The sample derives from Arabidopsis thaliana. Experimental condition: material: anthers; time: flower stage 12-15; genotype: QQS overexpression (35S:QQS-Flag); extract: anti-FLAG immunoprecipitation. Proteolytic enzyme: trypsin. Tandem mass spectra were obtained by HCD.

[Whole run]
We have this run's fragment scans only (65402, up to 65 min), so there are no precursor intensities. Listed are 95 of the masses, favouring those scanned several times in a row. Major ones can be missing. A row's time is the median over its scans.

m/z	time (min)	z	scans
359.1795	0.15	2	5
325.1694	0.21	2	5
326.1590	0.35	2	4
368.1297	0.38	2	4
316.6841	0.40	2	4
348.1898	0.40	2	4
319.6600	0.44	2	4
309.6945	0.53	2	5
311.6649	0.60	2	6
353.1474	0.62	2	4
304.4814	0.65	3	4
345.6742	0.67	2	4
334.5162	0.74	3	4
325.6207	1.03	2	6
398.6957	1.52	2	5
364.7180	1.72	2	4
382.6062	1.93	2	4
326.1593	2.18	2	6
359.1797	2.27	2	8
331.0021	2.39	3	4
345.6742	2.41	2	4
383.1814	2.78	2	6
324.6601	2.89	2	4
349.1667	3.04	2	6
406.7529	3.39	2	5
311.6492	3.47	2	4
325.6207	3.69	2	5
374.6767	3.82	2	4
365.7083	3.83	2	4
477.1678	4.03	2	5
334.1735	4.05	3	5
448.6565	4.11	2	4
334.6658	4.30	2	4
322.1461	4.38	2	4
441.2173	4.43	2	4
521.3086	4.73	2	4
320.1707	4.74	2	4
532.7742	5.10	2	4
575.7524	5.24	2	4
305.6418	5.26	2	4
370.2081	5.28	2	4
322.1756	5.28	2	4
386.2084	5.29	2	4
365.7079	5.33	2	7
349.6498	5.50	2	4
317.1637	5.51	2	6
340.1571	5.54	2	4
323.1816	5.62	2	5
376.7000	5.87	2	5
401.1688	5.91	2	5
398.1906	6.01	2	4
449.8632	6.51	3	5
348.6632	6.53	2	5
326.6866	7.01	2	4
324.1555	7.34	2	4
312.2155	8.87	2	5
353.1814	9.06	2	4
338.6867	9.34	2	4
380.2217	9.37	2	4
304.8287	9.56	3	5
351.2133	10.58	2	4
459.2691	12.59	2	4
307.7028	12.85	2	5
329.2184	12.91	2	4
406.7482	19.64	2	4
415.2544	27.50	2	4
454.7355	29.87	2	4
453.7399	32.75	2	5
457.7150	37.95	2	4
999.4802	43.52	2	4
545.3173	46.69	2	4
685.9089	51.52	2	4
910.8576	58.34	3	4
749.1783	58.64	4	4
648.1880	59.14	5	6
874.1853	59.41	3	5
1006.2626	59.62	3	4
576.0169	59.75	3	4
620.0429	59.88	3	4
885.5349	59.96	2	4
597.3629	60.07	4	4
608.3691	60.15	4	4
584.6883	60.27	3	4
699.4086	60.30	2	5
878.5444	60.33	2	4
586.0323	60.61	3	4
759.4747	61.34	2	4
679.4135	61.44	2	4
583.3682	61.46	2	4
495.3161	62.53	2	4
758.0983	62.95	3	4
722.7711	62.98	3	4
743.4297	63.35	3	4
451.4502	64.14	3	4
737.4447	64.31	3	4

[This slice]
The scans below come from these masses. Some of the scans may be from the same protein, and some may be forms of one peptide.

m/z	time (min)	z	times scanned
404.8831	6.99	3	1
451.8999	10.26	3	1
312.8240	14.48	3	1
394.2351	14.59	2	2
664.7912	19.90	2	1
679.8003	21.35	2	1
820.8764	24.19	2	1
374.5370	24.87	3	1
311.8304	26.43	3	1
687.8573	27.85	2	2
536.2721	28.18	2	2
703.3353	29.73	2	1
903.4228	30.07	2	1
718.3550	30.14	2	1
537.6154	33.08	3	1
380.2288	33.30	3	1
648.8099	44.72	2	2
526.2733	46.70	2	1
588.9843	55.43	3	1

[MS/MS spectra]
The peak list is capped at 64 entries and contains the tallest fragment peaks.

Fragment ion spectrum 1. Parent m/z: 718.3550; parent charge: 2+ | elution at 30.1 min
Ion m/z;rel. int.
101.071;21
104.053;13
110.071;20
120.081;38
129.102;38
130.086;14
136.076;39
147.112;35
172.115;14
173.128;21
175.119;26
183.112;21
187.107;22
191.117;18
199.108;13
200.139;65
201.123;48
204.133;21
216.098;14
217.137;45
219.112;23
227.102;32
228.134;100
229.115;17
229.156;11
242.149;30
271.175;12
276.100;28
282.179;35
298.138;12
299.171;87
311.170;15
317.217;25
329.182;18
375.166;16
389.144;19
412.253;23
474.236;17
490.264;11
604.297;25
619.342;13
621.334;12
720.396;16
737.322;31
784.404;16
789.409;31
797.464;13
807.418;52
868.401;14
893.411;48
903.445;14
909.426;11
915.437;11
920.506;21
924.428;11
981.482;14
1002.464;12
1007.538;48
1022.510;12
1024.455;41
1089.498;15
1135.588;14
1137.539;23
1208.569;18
Potential peptides:
1) NLALMGVSC[+57.0215]GTQGK (0.99)
Peak assignments: Imm-Q 101.071 | Imm-M 104.053 | y1-H2O 129.102 | y1-NH3 130.086 | y1 147.112 | y2-NH3 187.107 | a2 200.139 | y2 204.133 | b2 228.134 | a3 271.175 | b3 299.171 | MGVS internal 375.166 | b4 412.253 | y5 490.264 | y7 737.322 | y9 893.411 | y10 1024.455 | y11 1137.539 | y12 1208.569

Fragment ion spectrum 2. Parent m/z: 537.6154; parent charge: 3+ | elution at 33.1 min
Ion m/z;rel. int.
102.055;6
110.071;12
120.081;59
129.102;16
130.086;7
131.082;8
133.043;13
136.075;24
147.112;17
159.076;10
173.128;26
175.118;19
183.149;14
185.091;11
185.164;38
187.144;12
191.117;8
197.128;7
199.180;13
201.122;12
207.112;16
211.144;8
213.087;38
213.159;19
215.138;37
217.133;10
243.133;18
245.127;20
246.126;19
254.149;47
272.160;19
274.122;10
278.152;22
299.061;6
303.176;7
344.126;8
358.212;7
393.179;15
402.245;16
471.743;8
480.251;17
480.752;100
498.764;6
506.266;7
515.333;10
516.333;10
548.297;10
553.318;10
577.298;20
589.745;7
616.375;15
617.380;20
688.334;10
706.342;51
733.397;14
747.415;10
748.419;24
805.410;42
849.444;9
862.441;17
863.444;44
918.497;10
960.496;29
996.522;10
Potential peptides:
1) LEC[+57.0215]LVENSLHIQR (0.90)
Peak assignments: Imm-E 102.055 | Imm-H 110.071 | Imm-C(cam) 133.043 | y1 175.118 | a2 215.138 | b2 243.133 | y2 303.176 | y8 2+ 498.764 | y9 2+ 548.297 | y4 553.318 | y8 996.522
Probably mixed in: IPDMTIINR, 2+, precursor 536.79. Ions: b2 211.144 | y3 402.245 | y5 616.375 | y6 747.415 | y7 862.441

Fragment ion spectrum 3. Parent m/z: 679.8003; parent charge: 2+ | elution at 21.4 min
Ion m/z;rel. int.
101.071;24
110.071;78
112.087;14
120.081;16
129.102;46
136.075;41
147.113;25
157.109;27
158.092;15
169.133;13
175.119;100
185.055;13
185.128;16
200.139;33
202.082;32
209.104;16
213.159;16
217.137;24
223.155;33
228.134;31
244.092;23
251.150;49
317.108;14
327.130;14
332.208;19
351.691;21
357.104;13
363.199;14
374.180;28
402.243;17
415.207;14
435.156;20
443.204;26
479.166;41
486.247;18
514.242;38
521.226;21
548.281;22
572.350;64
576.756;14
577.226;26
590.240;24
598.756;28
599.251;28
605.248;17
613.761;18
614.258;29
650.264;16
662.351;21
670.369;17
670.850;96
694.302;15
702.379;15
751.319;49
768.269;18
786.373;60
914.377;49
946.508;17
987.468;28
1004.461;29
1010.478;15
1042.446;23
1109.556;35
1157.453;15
Potential peptides: no peptide assigned

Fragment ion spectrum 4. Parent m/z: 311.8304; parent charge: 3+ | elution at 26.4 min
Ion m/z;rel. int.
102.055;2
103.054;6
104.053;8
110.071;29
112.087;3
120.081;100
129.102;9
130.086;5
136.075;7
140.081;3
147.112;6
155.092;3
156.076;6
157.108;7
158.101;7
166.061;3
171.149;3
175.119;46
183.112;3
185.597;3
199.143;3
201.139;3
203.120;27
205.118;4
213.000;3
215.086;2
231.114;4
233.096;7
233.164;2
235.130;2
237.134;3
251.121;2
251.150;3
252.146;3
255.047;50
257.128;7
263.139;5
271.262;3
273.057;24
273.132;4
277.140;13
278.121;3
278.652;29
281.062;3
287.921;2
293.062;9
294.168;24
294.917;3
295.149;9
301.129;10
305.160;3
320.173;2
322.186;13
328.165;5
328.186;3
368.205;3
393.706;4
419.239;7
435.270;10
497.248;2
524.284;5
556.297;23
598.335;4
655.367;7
Potential peptides:
1) FMVHRPF (0.99)
Peak assignments: Imm-M 104.053 | Imm-H 110.071 | Imm-R-NH3 112.087 | Imm-F 120.081 | a2 251.121 | y2 263.139 | y4 2+ 278.652 | y5 2+ 328.186 | y6 2+ 393.706 | y3 419.239 | y4 556.297 | y5 655.367

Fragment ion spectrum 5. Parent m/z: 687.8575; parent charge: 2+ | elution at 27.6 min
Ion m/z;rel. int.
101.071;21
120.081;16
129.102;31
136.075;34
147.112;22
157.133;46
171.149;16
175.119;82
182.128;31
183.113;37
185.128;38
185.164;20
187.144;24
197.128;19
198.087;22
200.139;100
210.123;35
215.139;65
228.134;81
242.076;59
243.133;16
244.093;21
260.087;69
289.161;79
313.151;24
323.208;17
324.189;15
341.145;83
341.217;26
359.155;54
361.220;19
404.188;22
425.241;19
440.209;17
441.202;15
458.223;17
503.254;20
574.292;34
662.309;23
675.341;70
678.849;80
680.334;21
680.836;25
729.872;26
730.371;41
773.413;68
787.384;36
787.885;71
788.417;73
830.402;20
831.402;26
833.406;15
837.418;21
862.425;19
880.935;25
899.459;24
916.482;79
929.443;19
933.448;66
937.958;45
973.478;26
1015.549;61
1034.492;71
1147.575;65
Potential peptides:
1) QVLTC[+57.0215]GAEEVIR (0.90)
Peak assignments: a1 101.071 | y1 175.119 | a2 200.139 | b2-H2O 210.123 | b2 228.134 | b3-H2O 323.208 | b3-NH3 324.189 | b3 341.217 | b4-NH3 425.241 | y8-H2O 2+ 458.223 | y10 2+ 574.292 | parent-H2O 2+ 678.849 | y7 773.413 | y8 933.448 | y9 1034.492 | y10 1147.575
Probably mixed in: DGSVVQLTAVDNR, 2+, precursor 687.35. Ions: b3 260.087 | y2 289.161 | b4 359.155 | y3 404.188 | y4 503.254 | y6 675.341 | y8 916.482 | y9 1015.549

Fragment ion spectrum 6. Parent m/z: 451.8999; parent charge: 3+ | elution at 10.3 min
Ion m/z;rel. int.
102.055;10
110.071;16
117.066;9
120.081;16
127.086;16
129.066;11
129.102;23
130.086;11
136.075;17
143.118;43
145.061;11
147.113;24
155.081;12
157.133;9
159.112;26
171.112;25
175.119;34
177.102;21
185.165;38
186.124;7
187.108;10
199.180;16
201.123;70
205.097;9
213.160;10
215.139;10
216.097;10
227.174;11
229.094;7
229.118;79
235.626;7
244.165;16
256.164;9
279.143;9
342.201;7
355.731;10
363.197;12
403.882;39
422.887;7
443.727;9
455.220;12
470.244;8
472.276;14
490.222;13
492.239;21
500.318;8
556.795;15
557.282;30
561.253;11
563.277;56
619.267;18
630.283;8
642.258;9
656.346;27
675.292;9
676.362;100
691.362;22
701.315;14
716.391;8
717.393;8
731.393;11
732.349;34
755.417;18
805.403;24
Potential peptides:
1) SGPGSNVVVSHASR (0.90)
Peak assignments: Imm-H 110.071 | a2 117.066 | b2 145.061 | y1 175.119 | y4 2+ 235.626 | y5 2+ 279.143 | y12 3+ 403.882 | y13 3+ 422.887 | y4 470.244 | y11 2+ 556.795 | y5 557.282 | y6 656.346 | y7 755.417

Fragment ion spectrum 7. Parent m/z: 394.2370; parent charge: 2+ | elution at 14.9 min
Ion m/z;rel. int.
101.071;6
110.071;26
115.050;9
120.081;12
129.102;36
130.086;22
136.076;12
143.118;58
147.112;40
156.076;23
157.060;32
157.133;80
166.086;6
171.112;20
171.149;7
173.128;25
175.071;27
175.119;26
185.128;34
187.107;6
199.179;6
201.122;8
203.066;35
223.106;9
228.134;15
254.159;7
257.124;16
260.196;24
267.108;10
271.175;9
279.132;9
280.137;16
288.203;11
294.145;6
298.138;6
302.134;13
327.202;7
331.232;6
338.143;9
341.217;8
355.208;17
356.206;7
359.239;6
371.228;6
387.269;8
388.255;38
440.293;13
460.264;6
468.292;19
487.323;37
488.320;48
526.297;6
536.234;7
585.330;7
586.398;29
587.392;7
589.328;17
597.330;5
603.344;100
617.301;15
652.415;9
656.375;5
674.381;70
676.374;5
Potential peptides:
1) LADTVIR (0.99)
Peak assignments: a2 157.133 | y1 175.119 | b2 185.128 | y2-NH3 271.175 | y2 288.203 | y3 387.269 | y4 488.320 | y5-H2O 585.330 | y5 603.344 | y6-H2O 656.375 | y6 674.381
Probably mixed in: RPTILAHEIK, 3+, precursor 393.24. Ions: y1 147.112 | b2 254.159 | y2 260.196 | b3 355.208 | b4 468.292 | y4 526.297 | y5 597.330 | b6 652.415

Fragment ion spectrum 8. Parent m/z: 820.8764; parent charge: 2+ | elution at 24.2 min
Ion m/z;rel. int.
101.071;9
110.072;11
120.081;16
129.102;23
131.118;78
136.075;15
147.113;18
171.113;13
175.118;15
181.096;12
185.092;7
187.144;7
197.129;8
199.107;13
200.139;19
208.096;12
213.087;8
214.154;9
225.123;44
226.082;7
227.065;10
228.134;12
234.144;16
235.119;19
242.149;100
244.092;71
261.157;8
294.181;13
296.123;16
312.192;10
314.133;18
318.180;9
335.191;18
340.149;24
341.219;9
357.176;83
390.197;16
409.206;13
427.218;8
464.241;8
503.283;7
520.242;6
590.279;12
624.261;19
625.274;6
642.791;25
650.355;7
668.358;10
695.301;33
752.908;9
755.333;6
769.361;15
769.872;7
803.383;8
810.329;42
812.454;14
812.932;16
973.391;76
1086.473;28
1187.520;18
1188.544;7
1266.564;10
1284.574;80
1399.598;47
Potential peptides:
1) LQDPTLYDAC[+57.0215]ETSK (0.99)
Peak assignments: Imm-Q 101.071 | y1-H2O 129.102 | Imm-Y 136.075 | y1 147.113 | PT-CO internal 171.113 | PT-H2O internal 181.096 | DP-CO internal 185.092 | PT internal 199.107 | DP internal 213.087 | a2 214.154 | b2-NH3 225.123 | y2 234.144 | b2 242.149 | QD internal 244.092 | PTL-H2O internal 294.181 | DPT-H2O internal 296.123 | PTL internal 312.192 | DPT internal 314.133 | y3 335.191 | b3-NH3 340.149 | b3 357.176 | DPTL internal 427.218 | PTLYD internal 590.279 | y5 624.261 | y11 2+ 642.791 | b6-H2O 650.355 | b6 668.358 | y6 695.301 | y13-H2O 2+ 755.333 | y7 810.329 | y8 973.391 | y9 1086.473 | y10 1187.520 | y11-H2O 1266.564 | y11 1284.574 | y12 1399.598

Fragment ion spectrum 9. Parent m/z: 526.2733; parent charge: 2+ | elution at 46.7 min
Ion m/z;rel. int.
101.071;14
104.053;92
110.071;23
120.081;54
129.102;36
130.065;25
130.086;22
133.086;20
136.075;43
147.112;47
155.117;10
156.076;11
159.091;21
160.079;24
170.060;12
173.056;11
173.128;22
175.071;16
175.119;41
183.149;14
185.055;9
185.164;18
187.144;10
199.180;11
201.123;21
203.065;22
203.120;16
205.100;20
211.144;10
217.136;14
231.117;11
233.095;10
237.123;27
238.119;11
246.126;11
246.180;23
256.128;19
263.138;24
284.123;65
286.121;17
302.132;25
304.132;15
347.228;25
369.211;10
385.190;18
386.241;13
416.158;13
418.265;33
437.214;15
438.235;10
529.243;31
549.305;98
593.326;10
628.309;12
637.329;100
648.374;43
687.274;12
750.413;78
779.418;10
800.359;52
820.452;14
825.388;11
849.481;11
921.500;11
Potential peptides:
1) DSVISLFDR (0.99)
Peak assignments: Imm-F 120.081 | a2 175.071 | y1 175.119 | b2-H2O 185.055 | b2 203.065 | b3-H2O 284.123 | b3 302.132 | y3 437.214 | y5 637.329 | y6 750.413 | y7 849.481
Probably mixed in: LPSAC[+57.0215]VGDMVMATVK, 3+, precursor 526.93. Ions: y1 147.112 | b2 211.144 | y2 246.180 | y3 347.228 | b4 369.211 | y4 418.265 | b5 529.243 | y5 549.305 | b6 628.309 | y6 648.374 | y7 779.418 | b8 800.359

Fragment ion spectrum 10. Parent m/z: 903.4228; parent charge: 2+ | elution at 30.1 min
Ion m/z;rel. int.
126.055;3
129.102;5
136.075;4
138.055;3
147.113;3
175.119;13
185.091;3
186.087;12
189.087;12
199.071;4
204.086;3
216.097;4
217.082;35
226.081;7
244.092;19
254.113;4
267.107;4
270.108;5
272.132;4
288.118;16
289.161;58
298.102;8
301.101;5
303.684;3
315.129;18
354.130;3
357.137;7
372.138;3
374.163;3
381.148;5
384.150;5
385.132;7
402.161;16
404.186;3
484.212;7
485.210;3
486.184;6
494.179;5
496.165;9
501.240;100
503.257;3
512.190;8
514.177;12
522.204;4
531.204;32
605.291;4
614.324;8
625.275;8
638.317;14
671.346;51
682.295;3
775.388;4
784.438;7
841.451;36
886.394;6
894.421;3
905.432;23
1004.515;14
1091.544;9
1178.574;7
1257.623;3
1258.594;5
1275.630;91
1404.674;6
Potential peptides:
1) SEANEPSSYGIGLPDNR (0.99)
Peak assignments: Imm-Y 136.075 | y1 175.119 | PS internal 185.091 | AN internal 186.087 | a2 189.087 | b2-H2O 199.071 | NE-CO internal 216.097 | b2 217.082 | NE-H2O internal 226.081 | NE internal 244.092 | b3-H2O 270.108 | y2-NH3 272.132 | b3 288.118 | y2 289.161 | EAN internal 315.129 | b4-H2O 384.150 | b4-NH3 385.132 | b4 402.161 | y3 404.186 | y4-NH3 484.212 | y4 501.240 | b5-NH3 514.177 | b5 531.204 | PSSYGI internal 605.291 | y5 614.324 | y12 2+ 638.317 | y6 671.346 | y8 841.451 | y9 1004.515 | y10 1091.544 | y11 1178.574 | y12-H2O 1257.623 | y12-NH3 1258.594 | y12 1275.630 | y13 1404.674

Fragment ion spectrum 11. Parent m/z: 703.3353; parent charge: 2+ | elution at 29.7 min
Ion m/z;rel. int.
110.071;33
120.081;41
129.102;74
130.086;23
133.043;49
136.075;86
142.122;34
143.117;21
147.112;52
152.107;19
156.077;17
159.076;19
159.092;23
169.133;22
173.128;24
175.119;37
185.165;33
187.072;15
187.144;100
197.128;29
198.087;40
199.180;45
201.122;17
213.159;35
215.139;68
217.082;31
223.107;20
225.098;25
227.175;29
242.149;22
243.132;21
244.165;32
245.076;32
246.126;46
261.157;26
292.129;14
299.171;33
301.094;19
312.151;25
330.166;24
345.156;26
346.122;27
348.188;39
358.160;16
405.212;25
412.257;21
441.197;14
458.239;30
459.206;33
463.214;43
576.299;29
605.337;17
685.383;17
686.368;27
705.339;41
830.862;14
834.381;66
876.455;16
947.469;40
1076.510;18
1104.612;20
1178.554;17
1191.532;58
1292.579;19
Potential peptides:
1) LTDELEELDSNK (0.99)
Peak assignments: y1-H2O 129.102 | y1-NH3 130.086 | y1 147.112 | a2 187.144 | b2-H2O 197.128 | b2 215.139 | y2 261.157 | b3-H2O 312.151 | b3 330.166 | TDE internal 346.122 | y3 348.188 | DEL internal 358.160 | b4-H2O 441.197 | b4 459.206 | y4 463.214 | y5 576.299 | y6 705.339 | y7 834.381 | y8 947.469 | y9 1076.510 | y10 1191.532 | y11 1292.579

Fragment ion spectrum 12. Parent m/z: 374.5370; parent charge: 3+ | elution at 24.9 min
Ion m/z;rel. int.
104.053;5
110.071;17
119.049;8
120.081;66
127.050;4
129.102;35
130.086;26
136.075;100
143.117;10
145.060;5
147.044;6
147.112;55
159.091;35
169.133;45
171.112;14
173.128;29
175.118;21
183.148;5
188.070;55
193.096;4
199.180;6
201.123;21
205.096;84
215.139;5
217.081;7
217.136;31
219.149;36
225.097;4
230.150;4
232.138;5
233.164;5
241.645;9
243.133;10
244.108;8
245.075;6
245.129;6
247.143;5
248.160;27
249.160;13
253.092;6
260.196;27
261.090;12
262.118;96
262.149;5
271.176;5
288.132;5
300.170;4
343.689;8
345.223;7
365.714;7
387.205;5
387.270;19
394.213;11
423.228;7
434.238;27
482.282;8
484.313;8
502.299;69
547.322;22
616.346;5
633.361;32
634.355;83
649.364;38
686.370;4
Potential peptides:
1) YIDHSFVLK (0.95)
Peak assignments: Imm-H 110.071 | Imm-F 120.081 | y1-H2O 129.102 | y1-NH3 130.086 | Imm-Y 136.075 | y1 147.112 | a2 249.160 | y2 260.196 | y6 2+ 365.714 | y7 2+ 423.228

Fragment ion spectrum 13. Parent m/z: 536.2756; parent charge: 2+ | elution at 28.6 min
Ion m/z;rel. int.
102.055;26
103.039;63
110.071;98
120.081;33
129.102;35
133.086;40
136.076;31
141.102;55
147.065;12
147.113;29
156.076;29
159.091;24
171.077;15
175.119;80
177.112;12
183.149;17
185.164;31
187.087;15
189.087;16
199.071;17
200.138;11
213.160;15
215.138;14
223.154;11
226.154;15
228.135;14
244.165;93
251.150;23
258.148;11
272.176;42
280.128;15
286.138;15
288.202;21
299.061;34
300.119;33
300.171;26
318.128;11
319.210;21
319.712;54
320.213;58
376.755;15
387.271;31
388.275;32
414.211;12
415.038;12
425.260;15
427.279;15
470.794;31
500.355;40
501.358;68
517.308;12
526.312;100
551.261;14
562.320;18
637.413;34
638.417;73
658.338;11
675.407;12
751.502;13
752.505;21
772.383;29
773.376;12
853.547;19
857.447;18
Potential peptides:
1) LWNIEGDPK (0.90)
Peak assignments: Imm-E 102.055 | y1-H2O 129.102 | y1 147.113 | Imm-W 159.091 | y2-H2O 226.154 | y2 244.165 | a2 272.176 | b2 300.171 | b3 414.211 | y6 658.338 | y7 772.383

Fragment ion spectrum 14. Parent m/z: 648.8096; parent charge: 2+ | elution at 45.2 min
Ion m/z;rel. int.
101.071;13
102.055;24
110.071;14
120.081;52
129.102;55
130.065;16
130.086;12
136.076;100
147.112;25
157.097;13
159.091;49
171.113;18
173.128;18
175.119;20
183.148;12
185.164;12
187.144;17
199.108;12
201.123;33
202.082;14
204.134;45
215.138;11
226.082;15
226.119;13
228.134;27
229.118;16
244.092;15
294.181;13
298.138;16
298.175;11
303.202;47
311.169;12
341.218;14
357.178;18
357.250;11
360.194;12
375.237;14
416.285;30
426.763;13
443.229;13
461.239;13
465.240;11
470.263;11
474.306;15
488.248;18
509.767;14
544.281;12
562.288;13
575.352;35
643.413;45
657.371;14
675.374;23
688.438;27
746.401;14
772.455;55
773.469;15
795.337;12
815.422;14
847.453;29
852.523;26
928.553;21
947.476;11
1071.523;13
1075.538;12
Potential peptides:
1) DGYNPLLDDFK (0.55)
2) something unlisted (0.45)
Peak assignments: Imm-F 120.081 | y1-H2O 129.102 | y1-NH3 130.086 | Imm-Y 136.076 | y1 147.112 | y2 294.181 | y7 847.453
Probably mixed in: TPVYTIASNAGVEGAVIVGK, 3+, precursor 649.36. Ions: b2 199.108 | y2 204.134 | b3 298.175 | y3 303.202 | y4 416.285 | b4 461.239 | b5 562.288 | y7 643.413 | b6 675.374 | y8 772.455 | b11 1075.538

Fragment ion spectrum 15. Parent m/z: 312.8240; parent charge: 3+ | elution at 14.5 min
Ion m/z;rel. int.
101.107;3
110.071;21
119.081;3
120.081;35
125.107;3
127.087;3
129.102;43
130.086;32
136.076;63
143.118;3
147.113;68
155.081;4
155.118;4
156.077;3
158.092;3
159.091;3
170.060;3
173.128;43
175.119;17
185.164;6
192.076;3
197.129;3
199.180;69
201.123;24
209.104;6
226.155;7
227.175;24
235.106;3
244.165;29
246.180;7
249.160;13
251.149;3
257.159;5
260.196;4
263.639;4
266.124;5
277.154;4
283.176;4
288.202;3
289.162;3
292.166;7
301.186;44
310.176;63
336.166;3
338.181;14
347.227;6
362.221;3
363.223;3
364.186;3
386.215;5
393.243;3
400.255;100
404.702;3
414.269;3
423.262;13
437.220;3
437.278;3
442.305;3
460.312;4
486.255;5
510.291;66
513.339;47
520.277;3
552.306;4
Potential peptides:
1) GAHYDFVK (0.98)
Peak assignments: Imm-K 101.107 | Imm-H 110.071 | Imm-F 120.081 | y1-H2O 129.102 | y1-NH3 130.086 | Imm-Y 136.076 | y1 147.113 | y3 2+ 197.129 | y2 246.180 | b3 266.124 | y6 2+ 404.702

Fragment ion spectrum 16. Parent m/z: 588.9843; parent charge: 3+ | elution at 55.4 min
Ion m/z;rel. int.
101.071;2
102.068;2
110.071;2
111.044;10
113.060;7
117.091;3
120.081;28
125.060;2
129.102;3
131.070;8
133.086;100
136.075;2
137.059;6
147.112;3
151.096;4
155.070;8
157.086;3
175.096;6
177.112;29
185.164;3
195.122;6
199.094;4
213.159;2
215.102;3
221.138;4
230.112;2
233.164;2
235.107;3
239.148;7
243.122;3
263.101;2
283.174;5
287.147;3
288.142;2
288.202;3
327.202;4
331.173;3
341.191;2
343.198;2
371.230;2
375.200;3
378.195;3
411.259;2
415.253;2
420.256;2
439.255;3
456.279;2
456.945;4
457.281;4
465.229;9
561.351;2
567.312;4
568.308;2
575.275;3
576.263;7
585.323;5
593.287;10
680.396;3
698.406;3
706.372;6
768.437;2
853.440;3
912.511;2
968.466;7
Potential peptides:
1) QTLLELVDFIQSGSSK (0.99)
Peak assignments: a1 101.071 | Imm-F 120.081 | y1-H2O 129.102 | y1 147.112 | b2 230.112 | y6-H2O 2+ 288.142 | b3 343.198 | y4 378.195 | b4-NH3 439.255 | b4 456.279 | y5 465.229 | b5-H2O 567.312 | y6-H2O 575.275 | y6-NH3 576.263 | b5 585.323 | y6 593.287 | b6-H2O 680.396 | b6 698.406 | y7 706.372 | y8 853.440 | y9 968.466

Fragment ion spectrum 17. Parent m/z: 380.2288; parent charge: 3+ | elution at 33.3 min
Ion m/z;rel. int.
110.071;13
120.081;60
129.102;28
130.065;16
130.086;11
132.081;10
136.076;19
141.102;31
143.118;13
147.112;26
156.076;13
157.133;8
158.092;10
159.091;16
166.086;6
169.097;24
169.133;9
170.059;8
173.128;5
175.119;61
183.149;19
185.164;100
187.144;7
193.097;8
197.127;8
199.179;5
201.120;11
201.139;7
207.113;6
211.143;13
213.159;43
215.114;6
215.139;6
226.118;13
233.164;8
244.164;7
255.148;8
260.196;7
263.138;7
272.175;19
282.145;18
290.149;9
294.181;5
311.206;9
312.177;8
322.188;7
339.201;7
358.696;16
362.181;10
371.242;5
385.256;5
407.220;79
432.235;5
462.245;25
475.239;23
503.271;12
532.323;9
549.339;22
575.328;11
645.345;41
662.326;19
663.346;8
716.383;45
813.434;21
Potential peptides:
1) IVLPAGIYHR (0.99)
Peak assignments: Imm-H 110.071 | Imm-Y 136.076 | PA-CO internal 141.102 | y1-NH3 158.092 | PA internal 169.097 | y1 175.119 | LP-CO internal 183.149 | a2 185.164 | LP internal 211.143 | b2 213.159 | PAG internal 226.118 | y2 312.177 | LPAG internal 339.201 | y6 2+ 358.696 | y7 2+ 407.220 | y3 475.239 | y5 645.345 | y6 716.383 | y7 813.434

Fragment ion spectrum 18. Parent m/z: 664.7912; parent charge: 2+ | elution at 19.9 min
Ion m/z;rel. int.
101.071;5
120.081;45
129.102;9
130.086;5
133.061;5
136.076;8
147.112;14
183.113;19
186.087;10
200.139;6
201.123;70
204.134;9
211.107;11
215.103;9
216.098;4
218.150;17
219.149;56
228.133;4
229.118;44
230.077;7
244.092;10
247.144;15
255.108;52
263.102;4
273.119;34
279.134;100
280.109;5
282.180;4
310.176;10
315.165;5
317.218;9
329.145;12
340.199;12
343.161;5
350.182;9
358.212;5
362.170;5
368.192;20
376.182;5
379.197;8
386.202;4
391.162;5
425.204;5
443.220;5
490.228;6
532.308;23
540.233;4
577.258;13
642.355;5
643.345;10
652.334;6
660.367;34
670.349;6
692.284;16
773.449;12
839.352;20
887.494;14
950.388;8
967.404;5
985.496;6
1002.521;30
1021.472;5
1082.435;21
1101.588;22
Potential peptides:
1) VFDQFDSNGDGK (0.99)
Peak assignments: Imm-Q 101.071 | Imm-F 120.081 | y1-H2O 129.102 | y1-NH3 130.086 | y1 147.112 | y2 204.134 | a2 219.149 | GDG internal 230.077 | b2 247.144 | b3 362.170 | y4 376.182 | FDQ internal 391.162 | b4 490.228 | y6 577.258 | y7 692.284 | b7 839.352 | y9-NH3 950.388 | y9 967.404 | y10 1082.435
Probably mixed in: EVVDNIQSQVAK, 2+, precursor 665.35. Ions: y2 218.150 | b2 229.118 | y3 317.218 | y5 532.308 | y6 660.367 | y7 773.449 | y8 887.494 | y9 1002.521 | y10 1101.588

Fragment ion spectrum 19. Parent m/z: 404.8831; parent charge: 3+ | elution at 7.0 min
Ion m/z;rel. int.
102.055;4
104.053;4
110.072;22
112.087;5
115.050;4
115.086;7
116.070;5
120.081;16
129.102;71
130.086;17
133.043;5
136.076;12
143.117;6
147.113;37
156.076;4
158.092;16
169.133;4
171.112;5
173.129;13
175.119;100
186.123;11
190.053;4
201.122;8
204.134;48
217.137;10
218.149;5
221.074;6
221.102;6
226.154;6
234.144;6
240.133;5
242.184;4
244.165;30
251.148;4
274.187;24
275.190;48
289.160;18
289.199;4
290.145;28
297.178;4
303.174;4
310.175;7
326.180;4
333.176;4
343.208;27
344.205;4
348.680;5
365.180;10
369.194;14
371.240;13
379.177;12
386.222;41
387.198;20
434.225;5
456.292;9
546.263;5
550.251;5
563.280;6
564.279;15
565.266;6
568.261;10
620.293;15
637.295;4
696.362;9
Potential peptides:
1) NRPHDHLPAR (0.55)
2) something unlisted (0.45)
Peak assignments: Imm-H 110.072 | Imm-R-NH3 112.087 | y1-NH3 158.092 | y1 175.119 | y5 2+ 297.178 | y3-NH3 326.180 | y3 343.208 | b6 2+ 379.177 | y4 456.292 | b5 620.293

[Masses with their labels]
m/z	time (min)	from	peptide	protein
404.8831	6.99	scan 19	NRPHDHLPAR (uncertain)	ARD3 (or a close relative), if the peptide is right
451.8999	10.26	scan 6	SGPGSNVVVSHASR	B'BETA
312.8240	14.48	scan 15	GAHYDFVK	BCA3
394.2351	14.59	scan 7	LADTVIR	B'BETA (or a close relative)
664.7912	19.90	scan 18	VFDQFDSNGDGK	CML27
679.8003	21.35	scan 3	unlabelled	-
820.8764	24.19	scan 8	LQDPTLYDAC[+57.0215]ETSK	SBT1.4
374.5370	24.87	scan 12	YIDHSFVLK	B'BETA (or a close relative)
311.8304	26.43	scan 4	FMVHRPF	B'BETA (or a close relative)
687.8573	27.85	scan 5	QVLTC[+57.0215]GAEEVIR	WDR26
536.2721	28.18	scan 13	LWNIEGDPK	WDR26
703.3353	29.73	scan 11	LTDELEELDSNK	BCA3
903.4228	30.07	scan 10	SEANEPSSYGIGLPDNR	B'BETA
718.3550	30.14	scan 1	NLALMGVSC[+57.0215]GTQGK	UBA2
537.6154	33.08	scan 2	LEC[+57.0215]LVENSLHIQR	WDR26
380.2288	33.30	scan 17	IVLPAGIYHR	ARD3 (or a close relative)
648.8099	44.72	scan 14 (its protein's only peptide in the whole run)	DGYNPLLDDFK (uncertain)	F13M7.11, if the peptide is right (rests on one peptide)
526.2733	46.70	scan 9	DSVISLFDR	WDR26
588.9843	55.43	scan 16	QTLLELVDFIQSGSSK	B'BETA

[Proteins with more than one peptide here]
- Scans 2, 5, 9 and 13: 4 peptides of WD repeat-containing protein 26 homolog (WDR26, Q9FNN2). These scans cover residues 224-236, 333-344, 424-432 and 469-477 of its 589 residues.
- Scans 4, 6, 7, 10, 12 and 16: 6 peptides of Serine/threonine protein phosphatase 2A 57 kDa regulatory subunit B' beta isoform (B'BETA, O04376). These scans cover residues 16-46, 115-130, 204-212, 239-245 and 327-333 of its 499 residues. 3 of the peptides could also come from a close relative.
- Scans 11 and 15: 2 peptides of Beta carbonic anhydrase 3 (BCA3, Q9ZUC2). These scans cover residues 34-45 and 232-239 of its 258 residues.